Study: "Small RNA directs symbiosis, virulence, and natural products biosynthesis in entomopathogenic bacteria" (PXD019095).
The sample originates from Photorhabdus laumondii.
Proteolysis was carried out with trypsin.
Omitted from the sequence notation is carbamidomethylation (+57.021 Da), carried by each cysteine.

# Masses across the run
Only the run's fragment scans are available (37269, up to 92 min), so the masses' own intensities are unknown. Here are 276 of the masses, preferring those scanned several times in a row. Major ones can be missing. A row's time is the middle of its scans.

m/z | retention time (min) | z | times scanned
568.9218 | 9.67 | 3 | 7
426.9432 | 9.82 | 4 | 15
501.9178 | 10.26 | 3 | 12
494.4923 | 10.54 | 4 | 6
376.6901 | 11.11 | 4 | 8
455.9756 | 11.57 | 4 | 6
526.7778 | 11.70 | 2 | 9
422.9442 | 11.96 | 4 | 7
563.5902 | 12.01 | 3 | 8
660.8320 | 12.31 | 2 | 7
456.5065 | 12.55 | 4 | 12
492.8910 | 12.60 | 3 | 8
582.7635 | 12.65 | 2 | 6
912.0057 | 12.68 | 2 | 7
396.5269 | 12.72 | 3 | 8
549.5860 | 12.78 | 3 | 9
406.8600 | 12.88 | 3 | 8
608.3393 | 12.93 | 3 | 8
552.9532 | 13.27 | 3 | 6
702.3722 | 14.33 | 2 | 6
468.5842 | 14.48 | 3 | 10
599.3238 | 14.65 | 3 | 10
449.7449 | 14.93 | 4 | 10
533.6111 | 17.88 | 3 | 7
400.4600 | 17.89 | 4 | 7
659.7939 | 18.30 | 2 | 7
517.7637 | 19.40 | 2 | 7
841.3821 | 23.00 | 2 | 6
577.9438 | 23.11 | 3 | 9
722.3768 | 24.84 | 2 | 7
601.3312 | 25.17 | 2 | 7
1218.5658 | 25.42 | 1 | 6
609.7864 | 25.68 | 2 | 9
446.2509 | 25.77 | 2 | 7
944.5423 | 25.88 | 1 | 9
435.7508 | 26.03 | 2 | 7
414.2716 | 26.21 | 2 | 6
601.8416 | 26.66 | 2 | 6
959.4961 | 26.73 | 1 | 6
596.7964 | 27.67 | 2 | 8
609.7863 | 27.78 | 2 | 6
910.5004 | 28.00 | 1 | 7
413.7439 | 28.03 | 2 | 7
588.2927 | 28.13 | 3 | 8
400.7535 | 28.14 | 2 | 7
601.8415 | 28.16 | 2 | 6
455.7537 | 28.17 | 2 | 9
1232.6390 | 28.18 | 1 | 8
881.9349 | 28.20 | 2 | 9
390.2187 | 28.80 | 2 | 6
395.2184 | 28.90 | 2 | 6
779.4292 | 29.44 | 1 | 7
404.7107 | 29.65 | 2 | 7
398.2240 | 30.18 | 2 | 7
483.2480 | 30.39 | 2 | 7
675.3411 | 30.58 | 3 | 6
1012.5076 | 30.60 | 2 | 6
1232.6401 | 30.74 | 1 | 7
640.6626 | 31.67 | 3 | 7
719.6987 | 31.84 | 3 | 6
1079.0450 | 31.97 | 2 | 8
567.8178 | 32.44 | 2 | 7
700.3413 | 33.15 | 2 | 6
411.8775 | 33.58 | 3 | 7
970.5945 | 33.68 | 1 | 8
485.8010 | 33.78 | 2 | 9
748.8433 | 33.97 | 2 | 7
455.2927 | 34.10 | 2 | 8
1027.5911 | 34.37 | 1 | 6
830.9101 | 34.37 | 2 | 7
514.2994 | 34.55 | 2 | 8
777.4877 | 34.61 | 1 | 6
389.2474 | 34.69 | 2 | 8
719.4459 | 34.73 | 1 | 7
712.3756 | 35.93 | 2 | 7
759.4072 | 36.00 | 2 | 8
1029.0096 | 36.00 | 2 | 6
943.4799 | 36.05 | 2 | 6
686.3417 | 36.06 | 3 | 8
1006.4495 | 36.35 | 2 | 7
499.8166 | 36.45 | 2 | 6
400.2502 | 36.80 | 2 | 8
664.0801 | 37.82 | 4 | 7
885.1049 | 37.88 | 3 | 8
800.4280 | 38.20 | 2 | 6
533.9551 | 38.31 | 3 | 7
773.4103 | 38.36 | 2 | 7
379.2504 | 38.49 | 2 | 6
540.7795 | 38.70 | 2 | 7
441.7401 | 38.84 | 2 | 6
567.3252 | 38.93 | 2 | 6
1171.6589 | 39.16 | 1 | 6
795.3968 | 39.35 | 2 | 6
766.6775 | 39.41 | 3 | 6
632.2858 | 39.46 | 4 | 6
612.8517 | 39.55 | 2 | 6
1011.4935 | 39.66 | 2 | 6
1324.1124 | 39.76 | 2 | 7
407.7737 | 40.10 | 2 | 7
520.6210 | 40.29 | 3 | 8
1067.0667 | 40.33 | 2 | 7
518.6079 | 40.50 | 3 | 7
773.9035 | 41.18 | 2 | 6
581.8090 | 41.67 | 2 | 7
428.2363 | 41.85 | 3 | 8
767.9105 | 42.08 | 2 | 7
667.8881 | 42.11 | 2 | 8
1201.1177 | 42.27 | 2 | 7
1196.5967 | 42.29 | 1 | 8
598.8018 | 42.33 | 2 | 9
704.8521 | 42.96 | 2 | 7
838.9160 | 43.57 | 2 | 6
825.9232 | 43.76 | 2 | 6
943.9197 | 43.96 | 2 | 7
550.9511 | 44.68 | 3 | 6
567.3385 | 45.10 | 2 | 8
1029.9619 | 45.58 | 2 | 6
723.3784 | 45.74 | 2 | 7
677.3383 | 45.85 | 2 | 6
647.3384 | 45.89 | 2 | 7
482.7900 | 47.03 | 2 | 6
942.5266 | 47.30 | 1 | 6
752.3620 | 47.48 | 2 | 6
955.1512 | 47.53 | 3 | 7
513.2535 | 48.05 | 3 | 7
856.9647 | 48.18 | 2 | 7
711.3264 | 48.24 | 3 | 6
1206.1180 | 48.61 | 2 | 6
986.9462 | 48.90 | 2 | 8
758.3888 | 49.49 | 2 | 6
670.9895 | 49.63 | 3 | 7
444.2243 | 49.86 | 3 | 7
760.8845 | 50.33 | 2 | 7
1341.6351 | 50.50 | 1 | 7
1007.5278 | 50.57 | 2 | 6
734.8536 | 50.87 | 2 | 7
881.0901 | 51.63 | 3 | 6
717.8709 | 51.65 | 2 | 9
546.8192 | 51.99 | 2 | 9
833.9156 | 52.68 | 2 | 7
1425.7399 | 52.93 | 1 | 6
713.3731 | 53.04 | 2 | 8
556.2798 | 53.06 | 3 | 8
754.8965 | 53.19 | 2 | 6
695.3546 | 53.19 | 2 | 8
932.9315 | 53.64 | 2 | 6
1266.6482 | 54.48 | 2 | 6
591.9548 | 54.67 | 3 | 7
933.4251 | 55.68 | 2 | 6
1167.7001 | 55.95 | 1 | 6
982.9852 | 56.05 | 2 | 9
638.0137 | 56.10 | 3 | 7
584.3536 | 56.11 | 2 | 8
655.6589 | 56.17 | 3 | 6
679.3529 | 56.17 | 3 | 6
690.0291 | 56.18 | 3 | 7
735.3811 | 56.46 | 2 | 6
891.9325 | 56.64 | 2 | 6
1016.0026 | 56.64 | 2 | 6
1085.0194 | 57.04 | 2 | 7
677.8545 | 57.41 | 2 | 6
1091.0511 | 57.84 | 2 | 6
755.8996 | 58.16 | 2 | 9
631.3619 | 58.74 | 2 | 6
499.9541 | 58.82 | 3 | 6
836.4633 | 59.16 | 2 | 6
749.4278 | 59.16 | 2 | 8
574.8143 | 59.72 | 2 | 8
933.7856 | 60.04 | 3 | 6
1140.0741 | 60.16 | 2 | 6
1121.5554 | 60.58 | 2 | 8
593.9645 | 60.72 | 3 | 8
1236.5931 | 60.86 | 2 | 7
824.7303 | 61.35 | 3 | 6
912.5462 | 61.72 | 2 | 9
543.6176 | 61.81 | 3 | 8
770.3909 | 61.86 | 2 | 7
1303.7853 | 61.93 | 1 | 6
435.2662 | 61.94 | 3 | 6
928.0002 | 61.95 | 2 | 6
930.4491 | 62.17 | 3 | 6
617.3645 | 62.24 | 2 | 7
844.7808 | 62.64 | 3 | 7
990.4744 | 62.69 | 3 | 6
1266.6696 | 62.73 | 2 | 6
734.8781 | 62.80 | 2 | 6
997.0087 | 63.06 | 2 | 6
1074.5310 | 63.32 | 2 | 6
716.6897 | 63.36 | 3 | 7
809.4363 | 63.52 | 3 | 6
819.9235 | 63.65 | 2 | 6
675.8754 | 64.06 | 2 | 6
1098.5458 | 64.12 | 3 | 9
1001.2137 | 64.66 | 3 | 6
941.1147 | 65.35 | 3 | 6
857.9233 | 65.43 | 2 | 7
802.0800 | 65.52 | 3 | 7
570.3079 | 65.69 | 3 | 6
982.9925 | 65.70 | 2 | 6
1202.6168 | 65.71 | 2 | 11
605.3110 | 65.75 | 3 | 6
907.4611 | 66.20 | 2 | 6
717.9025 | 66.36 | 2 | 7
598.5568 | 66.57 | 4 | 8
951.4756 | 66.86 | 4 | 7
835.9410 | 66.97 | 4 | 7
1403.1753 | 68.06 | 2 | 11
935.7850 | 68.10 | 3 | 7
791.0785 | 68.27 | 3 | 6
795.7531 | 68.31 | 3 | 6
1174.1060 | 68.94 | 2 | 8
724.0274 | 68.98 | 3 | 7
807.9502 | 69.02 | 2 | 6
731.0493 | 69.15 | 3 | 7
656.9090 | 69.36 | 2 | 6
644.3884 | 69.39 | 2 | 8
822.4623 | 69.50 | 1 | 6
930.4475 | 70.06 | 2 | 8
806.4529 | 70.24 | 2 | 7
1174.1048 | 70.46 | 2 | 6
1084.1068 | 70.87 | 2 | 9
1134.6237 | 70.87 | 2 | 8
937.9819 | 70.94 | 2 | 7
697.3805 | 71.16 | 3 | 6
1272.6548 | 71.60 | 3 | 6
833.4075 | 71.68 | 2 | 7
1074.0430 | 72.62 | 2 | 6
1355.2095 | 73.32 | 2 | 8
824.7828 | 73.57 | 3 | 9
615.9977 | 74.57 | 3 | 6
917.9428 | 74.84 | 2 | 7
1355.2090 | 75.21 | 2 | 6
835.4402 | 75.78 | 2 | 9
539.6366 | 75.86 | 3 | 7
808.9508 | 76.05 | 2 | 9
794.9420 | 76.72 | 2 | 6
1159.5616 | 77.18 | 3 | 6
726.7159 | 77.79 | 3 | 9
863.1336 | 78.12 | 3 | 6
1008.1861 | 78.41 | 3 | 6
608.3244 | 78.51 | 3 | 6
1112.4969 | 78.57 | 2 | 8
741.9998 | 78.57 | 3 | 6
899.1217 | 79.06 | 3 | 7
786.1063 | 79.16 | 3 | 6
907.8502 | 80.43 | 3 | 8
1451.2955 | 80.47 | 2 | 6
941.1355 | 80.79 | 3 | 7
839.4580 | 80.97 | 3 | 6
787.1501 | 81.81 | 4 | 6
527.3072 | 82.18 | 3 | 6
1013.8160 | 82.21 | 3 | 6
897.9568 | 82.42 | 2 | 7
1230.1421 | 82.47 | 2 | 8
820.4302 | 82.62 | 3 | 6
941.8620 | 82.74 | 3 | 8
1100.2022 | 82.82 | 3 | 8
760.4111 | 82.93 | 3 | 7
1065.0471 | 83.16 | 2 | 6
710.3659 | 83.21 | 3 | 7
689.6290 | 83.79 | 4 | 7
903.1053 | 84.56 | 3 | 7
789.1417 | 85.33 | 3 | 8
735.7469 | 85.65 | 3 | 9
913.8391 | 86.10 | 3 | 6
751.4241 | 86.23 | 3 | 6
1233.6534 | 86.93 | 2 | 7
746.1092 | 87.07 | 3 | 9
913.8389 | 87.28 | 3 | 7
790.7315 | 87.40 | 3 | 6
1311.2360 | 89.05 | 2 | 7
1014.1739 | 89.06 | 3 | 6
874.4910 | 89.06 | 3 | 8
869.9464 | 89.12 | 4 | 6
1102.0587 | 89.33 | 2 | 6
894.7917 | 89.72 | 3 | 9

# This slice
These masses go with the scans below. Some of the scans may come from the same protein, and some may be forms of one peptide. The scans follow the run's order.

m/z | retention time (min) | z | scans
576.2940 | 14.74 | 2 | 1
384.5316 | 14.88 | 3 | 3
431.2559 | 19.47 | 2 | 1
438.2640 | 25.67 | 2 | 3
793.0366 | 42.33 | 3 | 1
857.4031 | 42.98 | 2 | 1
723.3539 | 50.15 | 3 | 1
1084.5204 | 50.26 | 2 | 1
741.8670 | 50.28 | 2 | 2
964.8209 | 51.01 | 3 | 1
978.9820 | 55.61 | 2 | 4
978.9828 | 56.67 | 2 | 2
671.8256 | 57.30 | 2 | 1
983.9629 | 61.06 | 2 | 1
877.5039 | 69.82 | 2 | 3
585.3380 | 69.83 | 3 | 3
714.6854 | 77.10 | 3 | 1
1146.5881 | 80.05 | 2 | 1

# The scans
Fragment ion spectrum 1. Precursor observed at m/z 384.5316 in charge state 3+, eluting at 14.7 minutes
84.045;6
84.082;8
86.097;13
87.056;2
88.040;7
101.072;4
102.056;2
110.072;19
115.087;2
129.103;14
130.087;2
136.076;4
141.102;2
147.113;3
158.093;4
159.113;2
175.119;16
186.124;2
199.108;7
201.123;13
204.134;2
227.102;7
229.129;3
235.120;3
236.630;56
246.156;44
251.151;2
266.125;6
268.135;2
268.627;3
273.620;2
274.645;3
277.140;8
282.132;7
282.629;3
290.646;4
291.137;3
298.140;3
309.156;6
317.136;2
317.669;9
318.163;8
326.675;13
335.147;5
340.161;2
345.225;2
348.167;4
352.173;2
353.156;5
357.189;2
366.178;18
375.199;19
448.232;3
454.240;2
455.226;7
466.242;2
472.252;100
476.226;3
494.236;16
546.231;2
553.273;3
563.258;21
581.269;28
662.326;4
Labelled peaks: [(175.12, "y1"), (246.16, "y2"), (375.20, "y3"), (472.25, "y4"), (236.63, "y4²⁺"), (366.18, "b3"), (494.24, "b4"), (581.27, "b5"), (291.14, "b5²⁺"), (158.09, "y1-NH3"), (229.13, "y2-NH3"), (357.19, "y3-H2O"), (454.24, "y4-H2O"), (455.23, "y4-NH3"), (348.17, "b3-H2O"), (476.23, "b4-H2O"), (563.26, "b5-H2O"), (282.13, "b5-H2O²⁺"), (662.33, "b6-H2O"), (88.04, "a1"), (201.12, "a2"), (466.24, "a4"), (553.27, "a5"), (199.11, "int PE-CO"), (227.10, "int PE"), (251.15, "int IH"), (266.13, "int HQ"), (298.14, "int PEA"), (335.15, "int HQS-H2O"), (353.16, "int HQS"), (84.05, "imm E-H2O"), (86.10, "imm L/I"), (101.07, "imm Q"), (102.06, "imm E"), (110.07, "imm H"), (282.63, "b5-H2O²⁺ M+1")]
Leading candidate: DIHQSVPEAR
ID confidence: 0.99
Source protein: Homocitrate synthase (GPY51_18845, A0A6L9JND3)

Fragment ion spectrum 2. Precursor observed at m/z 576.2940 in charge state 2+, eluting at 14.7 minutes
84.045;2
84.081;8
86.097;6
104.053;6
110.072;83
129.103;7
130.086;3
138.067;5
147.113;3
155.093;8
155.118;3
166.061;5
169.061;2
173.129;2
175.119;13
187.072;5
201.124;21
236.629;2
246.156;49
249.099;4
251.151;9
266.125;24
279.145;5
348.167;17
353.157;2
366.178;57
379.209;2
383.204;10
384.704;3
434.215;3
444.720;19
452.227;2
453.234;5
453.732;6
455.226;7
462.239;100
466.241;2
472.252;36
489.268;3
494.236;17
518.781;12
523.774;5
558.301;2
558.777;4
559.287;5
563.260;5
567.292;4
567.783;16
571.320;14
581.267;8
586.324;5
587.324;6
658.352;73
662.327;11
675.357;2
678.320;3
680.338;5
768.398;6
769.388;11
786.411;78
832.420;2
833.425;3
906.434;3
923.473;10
Same neutral mass as scan 1, at another charge and at about the same time. The peaks in common include that scan's b3, b4, b5, y1, y2 and y4.
Labelled peaks: [(175.12, "y1"), (246.16, "y2"), (472.25, "y4"), (571.32, "y5"), (658.35, "y6"), (786.41, "y7"), (923.47, "y8"), (462.24, "y8²⁺"), (518.78, "y9²⁺"), (366.18, "b3"), (494.24, "b4"), (581.27, "b5"), (680.34, "b6"), (906.43, "b8"), (455.23, "y4-NH3"), (768.40, "y7-H2O"), (769.39, "y7-NH3"), (384.70, "y7-H2O²⁺"), (453.23, "y8-H2O²⁺"), (348.17, "b3-H2O"), (563.26, "b5-H2O"), (662.33, "b6-H2O"), (201.12, "a2"), (466.24, "a4"), (567.29, "prec-H2O²⁺"), (567.78, "prec-NH3²⁺"), (251.15, "int IH"), (266.13, "int HQ"), (353.16, "int HQS"), (379.21, "int IHQ"), (452.23, "int HQSV"), (84.05, "imm E-H2O"), (86.10, "imm L/I"), (110.07, "imm H"), (453.73, "y8-H2O²⁺ M+1")]
Leading candidate: DIHQSVPEAR
ID confidence: 0.99
Source protein: Homocitrate synthase (GPY51_18845, A0A6L9JND3)

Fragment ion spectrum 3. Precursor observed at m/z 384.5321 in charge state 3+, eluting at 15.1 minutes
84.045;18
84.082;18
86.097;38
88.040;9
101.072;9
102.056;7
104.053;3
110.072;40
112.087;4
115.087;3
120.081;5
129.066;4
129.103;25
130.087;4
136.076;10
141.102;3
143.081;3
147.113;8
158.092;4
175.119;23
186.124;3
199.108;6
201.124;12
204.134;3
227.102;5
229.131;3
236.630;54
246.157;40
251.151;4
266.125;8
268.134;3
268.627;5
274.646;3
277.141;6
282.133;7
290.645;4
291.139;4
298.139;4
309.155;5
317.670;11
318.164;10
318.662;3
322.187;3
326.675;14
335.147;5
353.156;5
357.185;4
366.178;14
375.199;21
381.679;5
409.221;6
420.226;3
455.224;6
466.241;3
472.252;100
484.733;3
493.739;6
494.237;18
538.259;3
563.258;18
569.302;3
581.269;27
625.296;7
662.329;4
The same neutral mass as scan 2, at another charge and at about the same time. Recurring here: that scan's b3, b4, b5, y1, y2 and y4.
Labelled peaks: [(175.12, "y1"), (246.16, "y2"), (375.20, "y3"), (472.25, "y4"), (236.63, "y4²⁺"), (366.18, "b3"), (494.24, "b4"), (581.27, "b5"), (291.14, "b5²⁺"), (158.09, "y1-NH3"), (229.13, "y2-NH3"), (357.19, "y3-H2O"), (455.22, "y4-NH3"), (563.26, "b5-H2O"), (282.13, "b5-H2O²⁺"), (662.33, "b6-H2O"), (88.04, "a1"), (201.12, "a2"), (466.24, "a4"), (199.11, "int PE-CO"), (227.10, "int PE"), (251.15, "int IH"), (266.13, "int HQ"), (298.14, "int PEA"), (335.15, "int HQS-H2O"), (353.16, "int HQS"), (84.05, "imm E-H2O"), (86.10, "imm L/I"), (101.07, "imm Q"), (102.06, "imm E"), (110.07, "imm H"), (112.09, "imm R-NH3")]
Leading candidate: DIHQSVPEAR
ID confidence: 0.99
Source protein: Homocitrate synthase (GPY51_18845, A0A6L9JND3)

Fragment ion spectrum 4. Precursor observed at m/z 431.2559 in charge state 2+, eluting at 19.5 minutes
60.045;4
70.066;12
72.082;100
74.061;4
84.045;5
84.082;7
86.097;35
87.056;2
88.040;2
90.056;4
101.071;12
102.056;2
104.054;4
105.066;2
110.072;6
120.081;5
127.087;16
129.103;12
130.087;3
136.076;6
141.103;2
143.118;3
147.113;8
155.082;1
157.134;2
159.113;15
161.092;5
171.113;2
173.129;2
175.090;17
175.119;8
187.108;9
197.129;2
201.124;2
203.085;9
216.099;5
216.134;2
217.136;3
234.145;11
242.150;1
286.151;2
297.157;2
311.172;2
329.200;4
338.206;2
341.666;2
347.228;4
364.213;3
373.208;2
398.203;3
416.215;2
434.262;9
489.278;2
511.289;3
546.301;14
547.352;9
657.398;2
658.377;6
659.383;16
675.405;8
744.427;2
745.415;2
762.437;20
Labelled peaks: [(147.11, "y1"), (234.15, "y2"), (347.23, "y3"), (434.26, "y4"), (547.35, "y5"), (675.41, "y6"), (338.21, "y6²⁺"), (762.44, "y7"), (187.11, "b2"), (129.10, "y1-H2O"), (130.09, "y1-NH3"), (216.13, "y2-H2O"), (657.40, "y6-H2O"), (658.38, "y6-NH3"), (329.20, "y6-H2O²⁺"), (744.43, "y7-H2O"), (745.42, "y7-NH3"), (373.21, "y7-NH3²⁺"), (297.16, "b3-H2O"), (159.11, "a2"), (173.13, "int LS-CO"), (201.12, "int LS"), (216.10, "int SQ"), (242.15, "int QL"), (416.22, "int SQLS"), (60.05, "imm S"), (72.08, "imm V"), (84.05, "imm Q-NH3"), (84.08, "imm K-NH3"), (86.10, "imm L/I"), (101.07, "imm Q")]
Leading candidate: VSQLSISK
ID confidence: 0.99
Source protein: Homocitrate synthase (GPY51_18845, A0A6L9JND3)

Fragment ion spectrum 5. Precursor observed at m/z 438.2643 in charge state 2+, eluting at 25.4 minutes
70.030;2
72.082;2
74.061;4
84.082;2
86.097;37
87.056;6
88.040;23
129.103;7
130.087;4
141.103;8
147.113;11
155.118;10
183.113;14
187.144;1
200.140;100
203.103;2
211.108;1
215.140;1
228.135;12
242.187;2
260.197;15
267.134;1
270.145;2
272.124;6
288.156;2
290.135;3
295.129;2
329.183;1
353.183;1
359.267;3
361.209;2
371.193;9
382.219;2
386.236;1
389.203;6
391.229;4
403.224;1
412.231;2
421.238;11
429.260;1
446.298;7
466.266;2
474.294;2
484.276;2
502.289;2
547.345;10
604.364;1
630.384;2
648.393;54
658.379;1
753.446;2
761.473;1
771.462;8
Labelled peaks: [(147.11, "y1"), (260.20, "y2"), (359.27, "y3"), (446.30, "y4"), (547.35, "y5"), (648.39, "y6"), (761.47, "y7"), (228.14, "b2"), (329.18, "b3"), (129.10, "y1-H2O"), (130.09, "y1-NH3"), (242.19, "y2-H2O"), (215.14, "y4-NH3²⁺"), (630.38, "y6-H2O"), (211.11, "b2-NH3"), (87.06, "a1"), (200.14, "a2"), (429.26, "prec-H2O²⁺"), (203.10, "int TT"), (270.15, "int TSV-H2O"), (272.12, "int TTS-H2O"), (288.16, "int TSV"), (290.14, "int TTS"), (389.20, "int TTSV"), (403.22, "int ITTS"), (72.08, "imm V"), (74.06, "imm T"), (84.08, "imm K-NH3"), (86.10, "imm L/I")]
Leading candidate: NITTSVLK
ID confidence: 0.99
Source protein: Chaperone protein Skp (skp, Q7N8N8)

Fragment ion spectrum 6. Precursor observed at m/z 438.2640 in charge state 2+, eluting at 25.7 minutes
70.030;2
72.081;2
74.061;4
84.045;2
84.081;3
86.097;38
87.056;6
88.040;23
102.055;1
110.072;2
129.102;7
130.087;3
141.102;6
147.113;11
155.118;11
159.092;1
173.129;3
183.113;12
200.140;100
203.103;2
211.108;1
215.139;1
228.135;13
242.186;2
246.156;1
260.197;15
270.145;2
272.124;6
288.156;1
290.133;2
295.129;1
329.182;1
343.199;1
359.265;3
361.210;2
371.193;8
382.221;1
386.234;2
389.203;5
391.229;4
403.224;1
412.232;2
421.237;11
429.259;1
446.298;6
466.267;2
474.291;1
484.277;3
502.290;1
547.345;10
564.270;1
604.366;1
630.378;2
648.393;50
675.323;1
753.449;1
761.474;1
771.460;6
Same precursor as scan 5 and at about the same time. Shared peaks include that scan's b3, y1, y2, y3, y4, y5, y6 and y7.
Labelled peaks: [(147.11, "y1"), (260.20, "y2"), (359.27, "y3"), (446.30, "y4"), (547.35, "y5"), (648.39, "y6"), (761.47, "y7"), (228.14, "b2"), (329.18, "b3"), (129.10, "y1-H2O"), (130.09, "y1-NH3"), (242.19, "y2-H2O"), (215.14, "y4-NH3²⁺"), (630.38, "y6-H2O"), (211.11, "b2-NH3"), (87.06, "a1"), (200.14, "a2"), (429.26, "prec-H2O²⁺"), (203.10, "int TT"), (270.15, "int TSV-H2O"), (272.12, "int TTS-H2O"), (288.16, "int TSV"), (290.13, "int TTS"), (389.20, "int TTSV"), (403.22, "int ITTS"), (72.08, "imm V"), (74.06, "imm T"), (84.08, "imm K-NH3"), (86.10, "imm L/I")]
Leading candidate: NITTSVLK
ID confidence: 0.99
Source protein: Chaperone protein Skp (skp, Q7N8N8)

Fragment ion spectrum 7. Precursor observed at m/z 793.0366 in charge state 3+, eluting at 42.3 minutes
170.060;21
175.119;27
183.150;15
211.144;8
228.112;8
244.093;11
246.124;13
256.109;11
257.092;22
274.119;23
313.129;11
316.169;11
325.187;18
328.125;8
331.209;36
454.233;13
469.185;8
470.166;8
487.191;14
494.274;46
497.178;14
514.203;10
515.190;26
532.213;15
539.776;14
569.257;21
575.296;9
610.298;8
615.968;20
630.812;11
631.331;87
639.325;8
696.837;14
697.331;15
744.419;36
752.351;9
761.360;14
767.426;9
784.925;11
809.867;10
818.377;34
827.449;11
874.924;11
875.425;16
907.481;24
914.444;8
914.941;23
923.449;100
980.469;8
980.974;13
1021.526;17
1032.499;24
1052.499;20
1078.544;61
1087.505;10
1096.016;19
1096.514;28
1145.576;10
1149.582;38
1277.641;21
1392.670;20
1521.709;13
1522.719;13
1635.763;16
Labelled peaks: none
Leading candidate: no confident match

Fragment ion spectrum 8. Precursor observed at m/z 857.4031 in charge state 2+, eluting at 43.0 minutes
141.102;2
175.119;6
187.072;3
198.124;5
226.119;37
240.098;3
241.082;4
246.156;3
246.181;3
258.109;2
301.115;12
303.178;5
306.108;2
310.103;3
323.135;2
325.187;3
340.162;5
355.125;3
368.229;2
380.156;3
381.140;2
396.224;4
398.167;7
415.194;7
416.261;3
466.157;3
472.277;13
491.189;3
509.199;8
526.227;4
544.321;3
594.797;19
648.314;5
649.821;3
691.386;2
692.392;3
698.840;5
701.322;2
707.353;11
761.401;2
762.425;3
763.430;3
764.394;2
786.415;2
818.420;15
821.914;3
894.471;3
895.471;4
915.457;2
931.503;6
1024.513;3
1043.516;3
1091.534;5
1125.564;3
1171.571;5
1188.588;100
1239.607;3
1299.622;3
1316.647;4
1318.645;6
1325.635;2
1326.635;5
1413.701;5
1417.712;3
Labelled peaks: [(175.12, "y1"), (246.16, "y2"), (648.31, "y5"), (761.40, "y6"), (818.42, "y7"), (931.50, "y8"), (1091.53, "y9"), (1188.59, "y10"), (594.80, "y10²⁺"), (1316.65, "y11"), (1413.70, "y12"), (707.35, "y12²⁺"), (187.07, "b2"), (301.12, "b3"), (398.17, "b4"), (526.23, "b5"), (1171.57, "y10-NH3"), (1299.62, "y11-NH3"), (649.82, "y11-H2O²⁺"), (698.84, "y12-NH3²⁺"), (380.16, "b4-H2O"), (381.14, "b4-NH3"), (509.20, "b5-NH3"), (198.12, "int PQ-CO"), (226.12, "int PQ"), (340.16, "int NPQ"), (701.32, "int PCLGLC")]
Leading candidate: ADNPQPCLGLCEIAR
ID confidence: 0.99
Source protein: Homocitrate synthase (GPY51_18845, A0A6L9JND3)

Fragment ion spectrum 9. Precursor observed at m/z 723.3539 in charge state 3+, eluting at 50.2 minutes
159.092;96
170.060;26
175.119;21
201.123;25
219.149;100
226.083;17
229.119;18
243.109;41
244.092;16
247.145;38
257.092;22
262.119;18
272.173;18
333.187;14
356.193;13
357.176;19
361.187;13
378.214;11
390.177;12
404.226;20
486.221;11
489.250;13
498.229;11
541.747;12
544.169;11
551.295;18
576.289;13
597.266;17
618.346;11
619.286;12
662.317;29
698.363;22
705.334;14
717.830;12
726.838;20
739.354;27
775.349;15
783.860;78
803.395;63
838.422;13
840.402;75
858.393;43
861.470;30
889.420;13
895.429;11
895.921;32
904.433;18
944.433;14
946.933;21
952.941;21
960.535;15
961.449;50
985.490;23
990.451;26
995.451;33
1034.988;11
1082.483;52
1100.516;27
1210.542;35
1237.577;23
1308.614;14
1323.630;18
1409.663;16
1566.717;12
Labelled peaks: [(175.12, "y1"), (333.19, "y3"), (404.23, "y4"), (551.30, "y5"), (698.36, "y6"), (858.39, "y7"), (995.45, "y8"), (498.23, "y8²⁺"), (1082.48, "y9"), (541.75, "y9²⁺"), (1210.54, "y10"), (1323.63, "y11"), (662.32, "y11²⁺"), (726.84, "y12²⁺"), (1566.72, "y13"), (783.86, "y13²⁺"), (840.40, "y14²⁺"), (904.43, "y15²⁺"), (961.45, "y16²⁺"), (1034.99, "y17²⁺"), (247.15, "b2"), (361.19, "b3"), (489.25, "b4"), (597.27, "y10-NH3²⁺"), (717.83, "y12-H2O²⁺"), (775.35, "y13-NH3²⁺"), (895.43, "y15-H2O²⁺"), (895.92, "y15-NH3²⁺"), (952.94, "y16-NH3²⁺"), (219.15, "a2"), (226.08, "int NE-H2O"), (243.11, "int NQ"), (244.09, "int NE"), (262.12, "int FN"), (356.19, "int NQL"), (357.18, "int LNE"), (390.18, "int FNQ")]
Leading candidate: VFNQLNELQSHCFFAASR
ID confidence: 0.99
Source protein: Homocitrate synthase (GPY51_18845, A0A6L9JND3)

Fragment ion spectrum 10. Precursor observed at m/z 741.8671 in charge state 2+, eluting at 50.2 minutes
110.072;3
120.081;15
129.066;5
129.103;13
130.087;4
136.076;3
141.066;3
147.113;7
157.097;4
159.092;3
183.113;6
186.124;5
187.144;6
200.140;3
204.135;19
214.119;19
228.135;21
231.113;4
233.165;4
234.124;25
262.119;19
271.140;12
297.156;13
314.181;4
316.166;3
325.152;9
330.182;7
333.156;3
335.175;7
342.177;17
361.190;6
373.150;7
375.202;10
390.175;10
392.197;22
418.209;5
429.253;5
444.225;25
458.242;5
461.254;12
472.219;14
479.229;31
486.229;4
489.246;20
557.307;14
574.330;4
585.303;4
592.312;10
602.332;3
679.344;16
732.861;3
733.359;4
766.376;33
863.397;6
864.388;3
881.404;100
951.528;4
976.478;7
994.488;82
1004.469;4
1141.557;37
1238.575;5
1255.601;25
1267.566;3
Labelled peaks: [(147.11, "y1"), (204.14, "y2"), (335.18, "y3"), (392.20, "y4"), (479.23, "y5"), (592.31, "y6"), (679.34, "y7"), (766.38, "y8"), (881.40, "y9"), (994.49, "y10"), (1141.56, "y11"), (1255.60, "y12"), (129.07, "b2"), (228.14, "b3"), (342.18, "b4"), (489.25, "b5"), (602.33, "b6"), (129.10, "y1-H2O"), (130.09, "y1-NH3"), (186.12, "y2-H2O"), (863.40, "y9-H2O"), (976.48, "y10-H2O"), (1238.58, "y12-NH3"), (325.15, "b4-NH3"), (472.22, "b5-NH3"), (585.30, "b6-NH3"), (200.14, "a3"), (314.18, "a4"), (461.25, "a5"), (574.33, "a6"), (732.86, "prec-H2O²⁺"), (733.36, "prec-NH3²⁺"), (157.10, "int GV"), (214.12, "int VN"), (234.12, "int NF-CO"), (262.12, "int NF"), (271.14, "int GVN"), (361.19, "int VNF"), (375.20, "int NFI"), (418.21, "int GVNF"), (120.08, "imm F"), (864.39, "y9-H2O M+1")]
Leading candidate: AGVNFIDSSLSGMGK
ID confidence: 0.99
Source protein: Homocitrate synthase (GPY51_18845, A0A6L9JND3)

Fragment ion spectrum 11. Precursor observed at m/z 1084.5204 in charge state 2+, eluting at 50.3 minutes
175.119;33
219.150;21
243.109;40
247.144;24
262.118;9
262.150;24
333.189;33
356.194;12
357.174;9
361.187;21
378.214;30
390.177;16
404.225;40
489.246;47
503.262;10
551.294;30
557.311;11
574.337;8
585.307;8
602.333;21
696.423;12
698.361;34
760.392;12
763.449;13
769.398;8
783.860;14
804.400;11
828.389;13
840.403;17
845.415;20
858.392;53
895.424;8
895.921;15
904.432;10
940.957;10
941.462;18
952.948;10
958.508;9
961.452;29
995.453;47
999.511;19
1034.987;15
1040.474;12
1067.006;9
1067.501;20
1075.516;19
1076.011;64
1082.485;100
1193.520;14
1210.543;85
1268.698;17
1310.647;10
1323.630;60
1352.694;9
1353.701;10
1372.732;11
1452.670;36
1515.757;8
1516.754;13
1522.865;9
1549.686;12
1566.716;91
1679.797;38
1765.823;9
Same neutral mass as scan 9, at another charge and at about the same time. Recurring here: that scan's y10, y11, y13, y13²⁺, y14²⁺, y15²⁺, y16²⁺ and y17²⁺.
Labelled peaks: [(175.12, "y1"), (262.15, "y2"), (333.19, "y3"), (404.23, "y4"), (551.29, "y5"), (698.36, "y6"), (858.39, "y7"), (995.45, "y8"), (1082.49, "y9"), (1210.54, "y10"), (1323.63, "y11"), (1452.67, "y12"), (1566.72, "y13"), (783.86, "y13²⁺"), (1679.80, "y14"), (840.40, "y14²⁺"), (904.43, "y15²⁺"), (961.45, "y16²⁺"), (1034.99, "y17²⁺"), (247.14, "b2"), (361.19, "b3"), (489.25, "b4"), (602.33, "b5"), (845.42, "b7"), (958.51, "b8"), (1310.65, "b11"), (1193.52, "y10-NH3"), (1549.69, "y13-NH3"), (895.42, "y15-H2O²⁺"), (895.92, "y15-NH3²⁺"), (952.95, "y16-NH3²⁺"), (585.31, "b5-NH3"), (828.39, "b7-NH3"), (219.15, "a2"), (574.34, "a5"), (1075.52, "prec-H2O²⁺"), (1076.01, "prec-NH3²⁺"), (243.11, "int NQ"), (262.12, "int FN"), (356.19, "int NQL"), (357.17, "int LNE"), (390.18, "int FNQ"), (503.26, "int FNQL")]
Leading candidate: VFNQLNELQSHCFFAASR
ID confidence: 0.99
Source protein: Homocitrate synthase (GPY51_18845, A0A6L9JND3)

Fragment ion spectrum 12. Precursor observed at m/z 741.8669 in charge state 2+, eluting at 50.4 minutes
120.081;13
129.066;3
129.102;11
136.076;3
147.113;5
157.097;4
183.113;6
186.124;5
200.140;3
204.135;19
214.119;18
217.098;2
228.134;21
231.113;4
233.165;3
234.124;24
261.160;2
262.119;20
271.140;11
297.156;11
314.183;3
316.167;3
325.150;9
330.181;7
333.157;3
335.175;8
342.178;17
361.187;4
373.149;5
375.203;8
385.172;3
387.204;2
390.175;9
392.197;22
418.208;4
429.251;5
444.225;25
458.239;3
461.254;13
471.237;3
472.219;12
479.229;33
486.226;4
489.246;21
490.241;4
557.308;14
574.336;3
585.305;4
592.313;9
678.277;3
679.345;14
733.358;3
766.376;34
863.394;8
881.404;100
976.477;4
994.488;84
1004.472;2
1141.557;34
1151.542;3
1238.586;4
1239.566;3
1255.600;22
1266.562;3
Same precursor as scan 10 and at about the same time. Shared peaks include scan 10's y5, y6, y7, y8, y9, y10, y11 and y12.
Labelled peaks: [(147.11, "y1"), (204.14, "y2"), (335.18, "y3"), (392.20, "y4"), (479.23, "y5"), (592.31, "y6"), (679.35, "y7"), (766.38, "y8"), (881.40, "y9"), (994.49, "y10"), (1141.56, "y11"), (1255.60, "y12"), (129.07, "b2"), (228.13, "b3"), (342.18, "b4"), (489.25, "b5"), (129.10, "y1-H2O"), (186.12, "y2-H2O"), (863.39, "y9-H2O"), (976.48, "y10-H2O"), (325.15, "b4-NH3"), (471.24, "b5-H2O"), (472.22, "b5-NH3"), (585.31, "b6-NH3"), (200.14, "a3"), (314.18, "a4"), (461.25, "a5"), (733.36, "prec-NH3²⁺"), (157.10, "int GV"), (214.12, "int VN"), (233.17, "int FI-CO"), (234.12, "int NF-CO"), (261.16, "int FI"), (262.12, "int NF"), (271.14, "int GVN"), (361.19, "int VNF"), (375.20, "int NFI"), (418.21, "int GVNF"), (120.08, "imm F"), (490.24, "b5 M+1")]
Leading candidate: AGVNFIDSSLSGMGK
ID confidence: 0.99
Source protein: Homocitrate synthase (GPY51_18845, A0A6L9JND3)

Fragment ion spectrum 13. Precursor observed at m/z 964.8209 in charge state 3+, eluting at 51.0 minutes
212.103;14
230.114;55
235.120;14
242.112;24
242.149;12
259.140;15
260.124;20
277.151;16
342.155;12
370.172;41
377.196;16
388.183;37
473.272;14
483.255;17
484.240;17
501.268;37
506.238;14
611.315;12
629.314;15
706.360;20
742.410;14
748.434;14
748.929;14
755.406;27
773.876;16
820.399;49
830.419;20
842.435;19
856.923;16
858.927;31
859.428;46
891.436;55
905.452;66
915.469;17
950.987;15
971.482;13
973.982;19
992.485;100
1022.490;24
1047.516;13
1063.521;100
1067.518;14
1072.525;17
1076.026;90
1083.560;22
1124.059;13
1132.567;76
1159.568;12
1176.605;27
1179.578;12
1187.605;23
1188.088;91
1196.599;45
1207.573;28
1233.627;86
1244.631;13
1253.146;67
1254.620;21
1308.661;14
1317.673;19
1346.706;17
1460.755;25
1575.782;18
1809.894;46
Labelled peaks: [(377.20, "y3"), (506.24, "y4"), (706.36, "y6"), (820.40, "y7"), (891.44, "y8"), (992.49, "y9"), (1063.52, "y10"), (1176.61, "y11"), (1233.63, "y12"), (1346.71, "y13"), (1460.76, "y14"), (1575.78, "y15"), (856.92, "y16²⁺"), (1809.89, "y17"), (905.45, "y17²⁺"), (973.98, "y18²⁺"), (1047.52, "y19²⁺"), (1076.03, "y20²⁺"), (1132.57, "y21²⁺"), (1196.60, "y22²⁺"), (1253.15, "y23²⁺"), (260.12, "b3"), (388.18, "b4"), (501.27, "b5"), (742.41, "b7"), (1083.56, "b10"), (1317.67, "b12"), (773.88, "b14²⁺"), (830.42, "b15²⁺"), (858.93, "b16²⁺"), (915.47, "b17²⁺"), (950.99, "b18²⁺"), (1067.52, "y20-NH3²⁺"), (1124.06, "y21-NH3²⁺"), (1188.09, "y22-NH3²⁺"), (1244.63, "y23-NH3²⁺"), (1308.66, "y24-NH3²⁺"), (242.11, "b3-H2O"), (370.17, "b4-H2O"), (483.26, "b5-H2O"), (484.24, "b5-NH3"), (611.32, "b6-H2O"), (473.27, "a5"), (212.10, "int TQ-H2O"), (230.11, "int TQ"), (235.12, "int HP"), (242.15, "int QL"), (342.16, "int GFH"), (859.43, "b16²⁺ M+1")]
Leading candidate: SATQLQLGFHPHDNLGLATANSIEAMR
ID confidence: 0.99
Source protein: Homocitrate synthase (GPY51_18845, A0A6L9JND3)

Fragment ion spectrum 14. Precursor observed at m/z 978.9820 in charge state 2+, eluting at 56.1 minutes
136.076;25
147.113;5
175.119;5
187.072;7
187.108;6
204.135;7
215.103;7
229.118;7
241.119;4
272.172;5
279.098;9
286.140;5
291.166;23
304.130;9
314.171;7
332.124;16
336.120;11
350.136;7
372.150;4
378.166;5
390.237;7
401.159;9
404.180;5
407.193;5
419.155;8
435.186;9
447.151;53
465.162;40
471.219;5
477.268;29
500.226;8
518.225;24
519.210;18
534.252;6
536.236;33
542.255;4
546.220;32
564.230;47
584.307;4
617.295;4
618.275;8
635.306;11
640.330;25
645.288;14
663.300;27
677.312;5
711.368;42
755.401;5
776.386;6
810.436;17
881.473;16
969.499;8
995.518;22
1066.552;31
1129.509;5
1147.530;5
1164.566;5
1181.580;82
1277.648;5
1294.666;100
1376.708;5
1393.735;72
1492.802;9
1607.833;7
Labelled peaks: [(147.11, "y1"), (204.14, "y2"), (291.17, "y3"), (390.24, "y4"), (477.27, "y5"), (640.33, "y6"), (711.37, "y7"), (810.44, "y8"), (881.47, "y9"), (995.52, "y10"), (1066.55, "y11"), (1181.58, "y12"), (1294.67, "y13"), (1393.74, "y14"), (1492.80, "y15"), (1607.83, "y16"), (187.07, "b2"), (350.14, "b3"), (465.16, "b4"), (564.23, "b5"), (663.30, "b6"), (776.39, "b7"), (1147.53, "b11"), (187.11, "y2-NH3"), (1277.65, "y13-NH3"), (1376.71, "y14-NH3"), (332.12, "b3-H2O"), (447.15, "b4-H2O"), (546.22, "b5-H2O"), (645.29, "b6-H2O"), (1129.51, "b11-H2O"), (536.24, "a5"), (635.31, "a6"), (215.10, "int DV"), (229.12, "int ID"), (279.10, "int YD"), (314.17, "int DVV"), (336.12, "int GYD"), (372.15, "int DANA"), (378.17, "int YDV"), (435.19, "int GYDV"), (136.08, "imm Y")]
Leading candidate: EGYDVVIDANAVAYSVSGK
ID confidence: 0.99
Source protein: Chaperone protein Skp (skp, Q7N8N8)

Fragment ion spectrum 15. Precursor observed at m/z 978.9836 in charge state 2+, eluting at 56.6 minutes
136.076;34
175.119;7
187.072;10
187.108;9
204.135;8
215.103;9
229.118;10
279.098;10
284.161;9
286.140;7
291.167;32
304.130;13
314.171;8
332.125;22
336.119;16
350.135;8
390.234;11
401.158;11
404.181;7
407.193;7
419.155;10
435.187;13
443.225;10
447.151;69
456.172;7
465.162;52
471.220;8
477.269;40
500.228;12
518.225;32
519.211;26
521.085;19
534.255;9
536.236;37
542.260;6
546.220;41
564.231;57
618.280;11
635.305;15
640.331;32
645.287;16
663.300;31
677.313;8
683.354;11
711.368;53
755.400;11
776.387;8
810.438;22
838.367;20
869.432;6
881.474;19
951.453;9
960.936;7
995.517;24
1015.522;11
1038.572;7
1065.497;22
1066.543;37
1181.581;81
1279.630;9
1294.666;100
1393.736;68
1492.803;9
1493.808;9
The same precursor as scan 14 and at about the same time. Recurring here: scan 14's y7, y8, y9, y10, y12, y13, y14 and y15.
Labelled peaks: [(204.14, "y2"), (291.17, "y3"), (390.23, "y4"), (477.27, "y5"), (640.33, "y6"), (711.37, "y7"), (810.44, "y8"), (881.47, "y9"), (995.52, "y10"), (1181.58, "y12"), (1294.67, "y13"), (1393.74, "y14"), (1492.80, "y15"), (187.07, "b2"), (350.14, "b3"), (465.16, "b4"), (564.23, "b5"), (663.30, "b6"), (776.39, "b7"), (187.11, "y2-NH3"), (332.13, "b3-H2O"), (447.15, "b4-H2O"), (546.22, "b5-H2O"), (645.29, "b6-H2O"), (536.24, "a5"), (635.31, "a6"), (215.10, "int DV"), (229.12, "int ID"), (279.10, "int YD"), (314.17, "int DVV"), (336.12, "int GYD"), (435.19, "int GYDV"), (136.08, "imm Y"), (1493.81, "y15 M+1")]
Leading candidate: EGYDVVIDANAVAYSVSGK
ID confidence: 0.99
Source protein: Chaperone protein Skp (skp, Q7N8N8)

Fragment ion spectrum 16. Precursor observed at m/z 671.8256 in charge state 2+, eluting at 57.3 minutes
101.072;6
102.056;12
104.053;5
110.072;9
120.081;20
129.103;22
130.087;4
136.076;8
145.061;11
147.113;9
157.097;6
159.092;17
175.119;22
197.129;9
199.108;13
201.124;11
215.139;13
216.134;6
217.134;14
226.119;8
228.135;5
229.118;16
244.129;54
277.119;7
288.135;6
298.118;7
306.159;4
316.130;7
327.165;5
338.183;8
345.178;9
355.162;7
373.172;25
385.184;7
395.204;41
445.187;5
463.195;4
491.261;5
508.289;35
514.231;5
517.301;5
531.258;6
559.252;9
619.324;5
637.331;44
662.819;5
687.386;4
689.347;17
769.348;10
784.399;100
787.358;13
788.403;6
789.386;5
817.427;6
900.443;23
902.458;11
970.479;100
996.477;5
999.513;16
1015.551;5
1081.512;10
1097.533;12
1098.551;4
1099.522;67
Labelled peaks: [(175.12, "y1"), (338.18, "y2"), (395.20, "y3"), (508.29, "y4"), (637.33, "y5"), (784.40, "y6"), (970.48, "y7"), (1099.52, "y8"), (145.06, "b2"), (244.13, "b3"), (373.17, "b4"), (559.25, "b5"), (491.26, "y4-NH3"), (619.32, "y5-H2O"), (1081.51, "y8-H2O"), (226.12, "b3-H2O"), (355.16, "b4-H2O"), (216.13, "a3"), (345.18, "a4"), (531.26, "a5"), (662.82, "prec-H2O²⁺"), (129.10, "int GV-CO"), (157.10, "int GV"), (201.12, "int VE-CO"), (229.12, "int VE"), (277.12, "int FE"), (288.14, "int EW-CO"), (298.12, "int EW-H2O"), (316.13, "int EW"), (445.19, "int EWF-H2O"), (463.20, "int EWF"), (102.06, "imm E"), (120.08, "imm F"), (136.08, "imm Y"), (159.09, "imm W")]
Leading candidate: SGVEWFEIGYR
ID confidence: 0.99
Source protein: Homocitrate synthase (GPY51_18845, A0A6L9JND3)

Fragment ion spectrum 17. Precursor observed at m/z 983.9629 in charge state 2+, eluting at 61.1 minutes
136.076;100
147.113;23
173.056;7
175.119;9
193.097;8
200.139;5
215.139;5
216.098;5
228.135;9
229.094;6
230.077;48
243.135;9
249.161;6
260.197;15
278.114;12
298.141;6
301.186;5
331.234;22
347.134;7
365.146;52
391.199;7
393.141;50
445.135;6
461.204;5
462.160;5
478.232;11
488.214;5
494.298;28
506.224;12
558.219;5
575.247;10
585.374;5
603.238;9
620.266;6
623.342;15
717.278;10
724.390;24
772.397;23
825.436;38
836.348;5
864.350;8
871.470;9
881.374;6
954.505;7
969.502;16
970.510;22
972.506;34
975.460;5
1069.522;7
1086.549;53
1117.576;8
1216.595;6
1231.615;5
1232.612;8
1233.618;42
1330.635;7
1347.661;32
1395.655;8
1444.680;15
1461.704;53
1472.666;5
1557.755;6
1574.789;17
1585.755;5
Labelled peaks: [(147.11, "y1"), (260.20, "y2"), (331.23, "y3"), (494.30, "y4"), (623.34, "y5"), (724.39, "y6"), (825.44, "y7"), (972.51, "y8"), (1086.55, "y9"), (1233.62, "y10"), (1347.66, "y11"), (1461.70, "y12"), (1574.79, "y13"), (173.06, "b2"), (230.08, "b3"), (393.14, "b4"), (506.22, "b5"), (620.27, "b6"), (881.37, "b8"), (1069.52, "y9-NH3"), (1216.60, "y10-NH3"), (1330.64, "y11-NH3"), (1444.68, "y12-NH3"), (1557.76, "y13-NH3"), (488.21, "b5-H2O"), (603.24, "b6-NH3"), (717.28, "b7-NH3"), (864.35, "b8-NH3"), (365.15, "a4"), (478.23, "a5"), (975.46, "prec-NH3²⁺"), (200.14, "int LN-CO"), (228.14, "int LN"), (229.09, "int NN"), (278.11, "int GGY"), (391.20, "int YLN"), (136.08, "imm Y")]
Leading candidate: DGGYLNNFNFTTEYAIK
ID confidence: 0.99
Source protein: Homocitrate synthase (GPY51_18845, A0A6L9JND3)

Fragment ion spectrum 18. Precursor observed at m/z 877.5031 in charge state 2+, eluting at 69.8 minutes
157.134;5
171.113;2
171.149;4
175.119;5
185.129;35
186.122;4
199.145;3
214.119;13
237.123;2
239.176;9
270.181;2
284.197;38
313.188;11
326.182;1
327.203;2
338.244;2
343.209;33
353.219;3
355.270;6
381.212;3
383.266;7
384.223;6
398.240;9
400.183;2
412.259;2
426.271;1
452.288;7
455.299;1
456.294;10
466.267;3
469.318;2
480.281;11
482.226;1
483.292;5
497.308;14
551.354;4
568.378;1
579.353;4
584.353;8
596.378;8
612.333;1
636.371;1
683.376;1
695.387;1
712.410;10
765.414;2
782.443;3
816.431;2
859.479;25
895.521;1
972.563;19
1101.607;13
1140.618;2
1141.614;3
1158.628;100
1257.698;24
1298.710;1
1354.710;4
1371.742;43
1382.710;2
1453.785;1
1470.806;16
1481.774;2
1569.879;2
Labelled peaks: [(175.12, "y1"), (343.21, "y3"), (456.29, "y4"), (584.35, "y5"), (712.41, "y6"), (859.48, "y7"), (972.56, "y8"), (1101.61, "y9"), (1158.63, "y10"), (1257.70, "y11"), (1371.74, "y12"), (1470.81, "y13"), (1569.88, "y14"), (185.13, "b2"), (284.20, "b3"), (383.27, "b4"), (497.31, "b5"), (596.38, "b6"), (782.44, "b8"), (895.52, "b9"), (1298.71, "b12"), (326.18, "y3-NH3"), (695.39, "y6-NH3"), (1140.62, "y10-H2O"), (1354.71, "y12-NH3"), (1453.79, "y13-NH3"), (480.28, "b5-NH3"), (579.35, "b6-NH3"), (636.37, "b7-NH3"), (765.41, "b8-NH3"), (157.13, "a2"), (355.27, "a4"), (469.32, "a5"), (568.38, "a6"), (171.11, "int AV"), (171.15, "int VV-CO"), (186.12, "int VN-CO"), (199.15, "int VV"), (214.12, "int VN"), (270.18, "int AVV"), (313.19, "int VVN"), (384.22, "int AVVN"), (400.18, "int NVGE"), (412.26, "int VVNV")]
Leading candidate: IAVVNVGEIFQQLPAR
ID confidence: 0.99
Source protein: Chaperone protein Skp (skp, Q7N8N8)

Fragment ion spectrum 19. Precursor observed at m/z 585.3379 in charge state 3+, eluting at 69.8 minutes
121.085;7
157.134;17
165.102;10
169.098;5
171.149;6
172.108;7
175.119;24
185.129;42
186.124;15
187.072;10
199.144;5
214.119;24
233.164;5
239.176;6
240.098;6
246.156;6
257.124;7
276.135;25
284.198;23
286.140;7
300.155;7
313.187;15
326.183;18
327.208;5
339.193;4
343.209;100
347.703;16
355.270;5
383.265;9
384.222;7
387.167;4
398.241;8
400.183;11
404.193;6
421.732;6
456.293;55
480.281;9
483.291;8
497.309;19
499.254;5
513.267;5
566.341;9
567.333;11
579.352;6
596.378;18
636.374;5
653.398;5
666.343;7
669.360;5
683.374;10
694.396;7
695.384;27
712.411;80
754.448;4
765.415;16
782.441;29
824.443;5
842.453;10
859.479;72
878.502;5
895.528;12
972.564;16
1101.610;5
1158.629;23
Same neutral mass as scan 18, in a different charge state and at about the same time. The peaks in common include that scan's y1, y3, y4, y6, y7, y8, y9 and y10.
Labelled peaks: [(175.12, "y1"), (246.16, "y2"), (343.21, "y3"), (172.11, "y3²⁺"), (456.29, "y4"), (712.41, "y6"), (859.48, "y7"), (972.56, "y8"), (1101.61, "y9"), (1158.63, "y10"), (185.13, "b2"), (284.20, "b3"), (383.27, "b4"), (497.31, "b5"), (596.38, "b6"), (653.40, "b7"), (782.44, "b8"), (895.53, "b9"), (326.18, "y3-NH3"), (695.38, "y6-NH3"), (842.45, "y7-NH3"), (421.73, "y7-NH3²⁺"), (480.28, "b5-NH3"), (636.37, "b7-NH3"), (765.42, "b8-NH3"), (878.50, "b9-NH3"), (157.13, "a2"), (355.27, "a4"), (754.45, "a8"), (169.10, "int PA"), (171.15, "int VV-CO"), (186.12, "int VN-CO"), (187.07, "int GE"), (199.14, "int VV"), (214.12, "int VN"), (257.12, "int QQ"), (276.14, "int FQ"), (286.14, "int VGE"), (300.16, "int GEI"), (313.19, "int VVN"), (384.22, "int AVVN"), (400.18, "int NVGE"), (404.19, "int FQQ")]
Leading candidate: IAVVNVGEIFQQLPAR
ID confidence: 0.99
Source protein: Chaperone protein Skp (skp, Q7N8N8)

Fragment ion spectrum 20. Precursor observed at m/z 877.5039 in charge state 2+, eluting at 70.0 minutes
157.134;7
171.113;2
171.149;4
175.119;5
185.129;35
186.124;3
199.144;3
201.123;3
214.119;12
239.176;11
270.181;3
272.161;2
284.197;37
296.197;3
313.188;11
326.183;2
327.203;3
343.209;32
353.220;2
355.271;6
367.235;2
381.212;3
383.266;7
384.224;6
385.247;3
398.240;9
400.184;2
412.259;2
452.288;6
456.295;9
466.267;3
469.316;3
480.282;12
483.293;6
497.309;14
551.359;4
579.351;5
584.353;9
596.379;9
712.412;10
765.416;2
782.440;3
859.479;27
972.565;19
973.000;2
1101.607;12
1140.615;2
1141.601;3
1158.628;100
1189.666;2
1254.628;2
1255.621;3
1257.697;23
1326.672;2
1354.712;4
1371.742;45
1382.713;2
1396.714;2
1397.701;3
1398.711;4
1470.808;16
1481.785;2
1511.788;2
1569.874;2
Same neutral mass as scan 19, in a different charge state and at about the same time. The peaks in common include scan 19's y1, y3, y4, y6, y7, y8, y9 and y10.
Labelled peaks: [(175.12, "y1"), (343.21, "y3"), (456.30, "y4"), (584.35, "y5"), (712.41, "y6"), (859.48, "y7"), (972.57, "y8"), (1101.61, "y9"), (1158.63, "y10"), (1257.70, "y11"), (1371.74, "y12"), (1470.81, "y13"), (1569.87, "y14"), (185.13, "b2"), (284.20, "b3"), (383.27, "b4"), (497.31, "b5"), (596.38, "b6"), (782.44, "b8"), (326.18, "y3-NH3"), (1140.62, "y10-H2O"), (1141.60, "y10-NH3"), (1354.71, "y12-NH3"), (480.28, "b5-NH3"), (579.35, "b6-NH3"), (765.42, "b8-NH3"), (157.13, "a2"), (355.27, "a4"), (469.32, "a5"), (171.11, "int AV"), (171.15, "int VV-CO"), (186.12, "int VN-CO"), (199.14, "int VV"), (214.12, "int VN"), (270.18, "int AVV"), (313.19, "int VVN"), (384.22, "int AVVN"), (400.18, "int NVGE"), (412.26, "int VVNV")]
Leading candidate: IAVVNVGEIFQQLPAR
ID confidence: 0.99
Source protein: Chaperone protein Skp (skp, Q7N8N8)

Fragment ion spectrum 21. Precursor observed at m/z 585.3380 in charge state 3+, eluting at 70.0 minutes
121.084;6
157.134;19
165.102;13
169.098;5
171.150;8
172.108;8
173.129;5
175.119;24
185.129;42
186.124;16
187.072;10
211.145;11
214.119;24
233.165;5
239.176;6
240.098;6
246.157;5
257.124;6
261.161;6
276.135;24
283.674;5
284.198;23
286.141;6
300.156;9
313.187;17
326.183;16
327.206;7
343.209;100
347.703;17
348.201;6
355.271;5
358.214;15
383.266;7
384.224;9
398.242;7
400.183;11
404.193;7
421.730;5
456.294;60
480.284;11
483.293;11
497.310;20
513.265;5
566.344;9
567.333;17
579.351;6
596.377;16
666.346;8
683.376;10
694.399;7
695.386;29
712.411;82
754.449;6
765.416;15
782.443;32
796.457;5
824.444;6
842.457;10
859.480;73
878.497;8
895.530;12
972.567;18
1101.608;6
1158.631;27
Same precursor as scan 19 and at about the same time. The peaks in common include scan 19's y3, y3²⁺, y4, y6, y7, y8, y9 and y10.
Labelled peaks: [(175.12, "y1"), (246.16, "y2"), (343.21, "y3"), (172.11, "y3²⁺"), (456.29, "y4"), (712.41, "y6"), (859.48, "y7"), (972.57, "y8"), (1101.61, "y9"), (1158.63, "y10"), (185.13, "b2"), (284.20, "b3"), (383.27, "b4"), (497.31, "b5"), (596.38, "b6"), (782.44, "b8"), (895.53, "b9"), (326.18, "y3-NH3"), (695.39, "y6-NH3"), (842.46, "y7-NH3"), (421.73, "y7-NH3²⁺"), (480.28, "b5-NH3"), (765.42, "b8-NH3"), (878.50, "b9-NH3"), (157.13, "a2"), (355.27, "a4"), (754.45, "a8"), (169.10, "int PA"), (186.12, "int VN-CO"), (187.07, "int GE"), (211.15, "int LP"), (214.12, "int VN"), (233.17, "int IF-CO"), (257.12, "int QQ"), (261.16, "int IF"), (276.14, "int FQ"), (286.14, "int VGE"), (300.16, "int GEI"), (313.19, "int VVN"), (384.22, "int AVVN"), (400.18, "int NVGE"), (404.19, "int FQQ")]
Leading candidate: IAVVNVGEIFQQLPAR
ID confidence: 0.99
Source protein: Chaperone protein Skp (skp, Q7N8N8)

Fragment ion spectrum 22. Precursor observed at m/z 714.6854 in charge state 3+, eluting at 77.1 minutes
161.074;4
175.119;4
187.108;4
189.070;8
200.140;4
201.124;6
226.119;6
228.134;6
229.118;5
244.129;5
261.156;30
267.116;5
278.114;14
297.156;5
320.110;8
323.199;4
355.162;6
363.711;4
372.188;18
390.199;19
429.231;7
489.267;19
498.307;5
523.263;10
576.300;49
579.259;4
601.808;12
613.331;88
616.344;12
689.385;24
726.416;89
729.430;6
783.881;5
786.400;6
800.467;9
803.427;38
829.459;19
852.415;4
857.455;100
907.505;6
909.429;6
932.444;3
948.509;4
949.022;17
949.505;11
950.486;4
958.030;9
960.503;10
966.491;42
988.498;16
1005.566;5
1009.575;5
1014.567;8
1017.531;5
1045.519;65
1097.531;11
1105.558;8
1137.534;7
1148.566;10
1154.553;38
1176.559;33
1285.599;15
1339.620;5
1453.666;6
Labelled peaks: [(261.16, "y2"), (390.20, "y3"), (489.27, "y4"), (576.30, "y5"), (689.39, "y6"), (803.43, "y7"), (966.49, "y8"), (1097.53, "y9"), (1154.55, "y10"), (1285.60, "y11"), (498.31, "b4"), (613.33, "b5"), (726.42, "b6"), (363.71, "b6²⁺"), (857.46, "b7"), (429.23, "b7²⁺"), (988.50, "b8"), (1045.52, "b9"), (523.26, "b9²⁺"), (1176.56, "b10"), (1339.62, "b11"), (1453.67, "b12"), (783.88, "b13²⁺"), (244.13, "y2-NH3"), (372.19, "y3-H2O"), (786.40, "y7-NH3"), (1137.53, "y10-NH3"), (932.44, "b16-H2O²⁺"), (829.46, "a7"), (960.50, "a8"), (1017.53, "a9"), (1148.57, "a10"), (161.07, "int MG-CO"), (187.11, "int SV"), (189.07, "int MG"), (200.14, "int NL-CO"), (201.12, "int LS"), (228.13, "int NL"), (229.12, "int DL"), (278.11, "int YN"), (320.11, "int MMG")]
Leading candidate: RDLIDIMMGMYNLSVENK
ID confidence: 0.99
Source protein: Homocitrate synthase (GPY51_18845, A0A6L9JND3)

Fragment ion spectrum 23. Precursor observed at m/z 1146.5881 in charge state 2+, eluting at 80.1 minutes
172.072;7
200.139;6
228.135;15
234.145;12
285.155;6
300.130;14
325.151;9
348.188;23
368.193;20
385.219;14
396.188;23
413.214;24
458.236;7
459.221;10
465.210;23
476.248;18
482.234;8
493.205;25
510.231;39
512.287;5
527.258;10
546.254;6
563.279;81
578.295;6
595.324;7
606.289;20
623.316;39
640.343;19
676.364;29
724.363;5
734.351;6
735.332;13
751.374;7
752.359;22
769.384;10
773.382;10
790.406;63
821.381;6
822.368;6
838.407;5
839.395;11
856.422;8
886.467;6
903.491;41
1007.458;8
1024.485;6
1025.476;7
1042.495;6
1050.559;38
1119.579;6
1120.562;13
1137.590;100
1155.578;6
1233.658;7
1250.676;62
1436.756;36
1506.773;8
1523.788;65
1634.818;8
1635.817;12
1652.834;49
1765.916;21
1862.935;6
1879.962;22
Labelled peaks: [(234.15, "y2"), (348.19, "y3"), (476.25, "y4"), (563.28, "y5"), (676.36, "y6"), (790.41, "y7"), (903.49, "y8"), (1050.56, "y9"), (1137.59, "y10"), (1250.68, "y11"), (1436.76, "y12"), (1523.79, "y13"), (1652.83, "y14"), (1765.92, "y15"), (1879.96, "y16"), (300.13, "b4"), (413.21, "b5"), (527.26, "b6"), (640.34, "b7"), (769.38, "b8"), (856.42, "b9"), (1042.50, "b10"), (1155.58, "b11"), (458.24, "y4-H2O"), (459.22, "y4-NH3"), (546.25, "y5-NH3"), (773.38, "y7-NH3"), (886.47, "y8-NH3"), (1119.58, "y10-H2O"), (1120.56, "y10-NH3"), (1233.66, "y11-NH3"), (1506.77, "y13-NH3"), (1634.82, "y14-H2O"), (1635.82, "y14-NH3"), (1862.94, "y16-NH3"), (396.19, "b5-NH3"), (510.23, "b6-NH3"), (623.32, "b7-NH3"), (751.37, "b8-H2O"), (752.36, "b8-NH3"), (838.41, "b9-H2O"), (839.40, "b9-NH3"), (1024.49, "b10-H2O"), (1025.48, "b10-NH3"), (385.22, "a5"), (172.07, "int GN"), (200.14, "int NL-CO"), (228.14, "int NL"), (285.16, "int GNL")]
Leading candidate: GAGNLNLESWLSFLNLSQNSK
ID confidence: 0.99
Source protein: Homocitrate synthase (GPY51_18845, A0A6L9JND3)

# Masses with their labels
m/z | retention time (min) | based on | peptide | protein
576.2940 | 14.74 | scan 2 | DIHQSVPEAR | Homocitrate synthase (A0A6L9JND3)
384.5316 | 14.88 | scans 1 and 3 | DIHQSVPEAR | Homocitrate synthase (A0A6L9JND3)
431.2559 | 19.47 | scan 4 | VSQLSISK | Homocitrate synthase (A0A6L9JND3)
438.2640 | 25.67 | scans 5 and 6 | NITTSVLK | skp
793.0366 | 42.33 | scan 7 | no label | -
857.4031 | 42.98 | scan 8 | ADNPQPCLGLCEIAR | Homocitrate synthase (A0A6L9JND3)
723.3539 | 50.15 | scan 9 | VFNQLNELQSHCFFAASR | Homocitrate synthase (A0A6L9JND3)
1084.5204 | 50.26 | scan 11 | VFNQLNELQSHCFFAASR | Homocitrate synthase (A0A6L9JND3)
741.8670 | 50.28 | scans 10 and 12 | AGVNFIDSSLSGMGK | Homocitrate synthase (A0A6L9JND3)
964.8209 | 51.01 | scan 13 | SATQLQLGFHPHDNLGLATANSIEAMR | Homocitrate synthase (A0A6L9JND3)
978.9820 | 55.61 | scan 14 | EGYDVVIDANAVAYSVSGK | skp
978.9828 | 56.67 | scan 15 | EGYDVVIDANAVAYSVSGK | skp
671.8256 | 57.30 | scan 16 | SGVEWFEIGYR | Homocitrate synthase (A0A6L9JND3)
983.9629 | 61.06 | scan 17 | DGGYLNNFNFTTEYAIK | Homocitrate synthase (A0A6L9JND3)
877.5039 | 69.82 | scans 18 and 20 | IAVVNVGEIFQQLPAR | skp
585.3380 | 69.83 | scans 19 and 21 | IAVVNVGEIFQQLPAR | skp
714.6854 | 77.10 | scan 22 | RDLIDIMMGMYNLSVENK | Homocitrate synthase (A0A6L9JND3)
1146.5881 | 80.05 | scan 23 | GAGNLNLESWLSFLNLSQNSK | Homocitrate synthase (A0A6L9JND3)

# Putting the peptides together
- Scans 1, 2, 3, 4, 8, 9, 10, 11, 12, 13, 16, 17, 22 and 23: 10 peptides of Homocitrate synthase (GPY51_18845, A0A6L9JND3). These scans cover residues 11-27, 35-45, 68-77, 109-123, 136-143, 182-244 and 251-286 of its 312 residues.
- Scans 5, 6, 14, 15, 18, 19, 20 and 21: 3 peptides of Chaperone protein Skp (skp, Q7N8N8). These scans cover residues 26-41 and 136-162 of its 165 residues.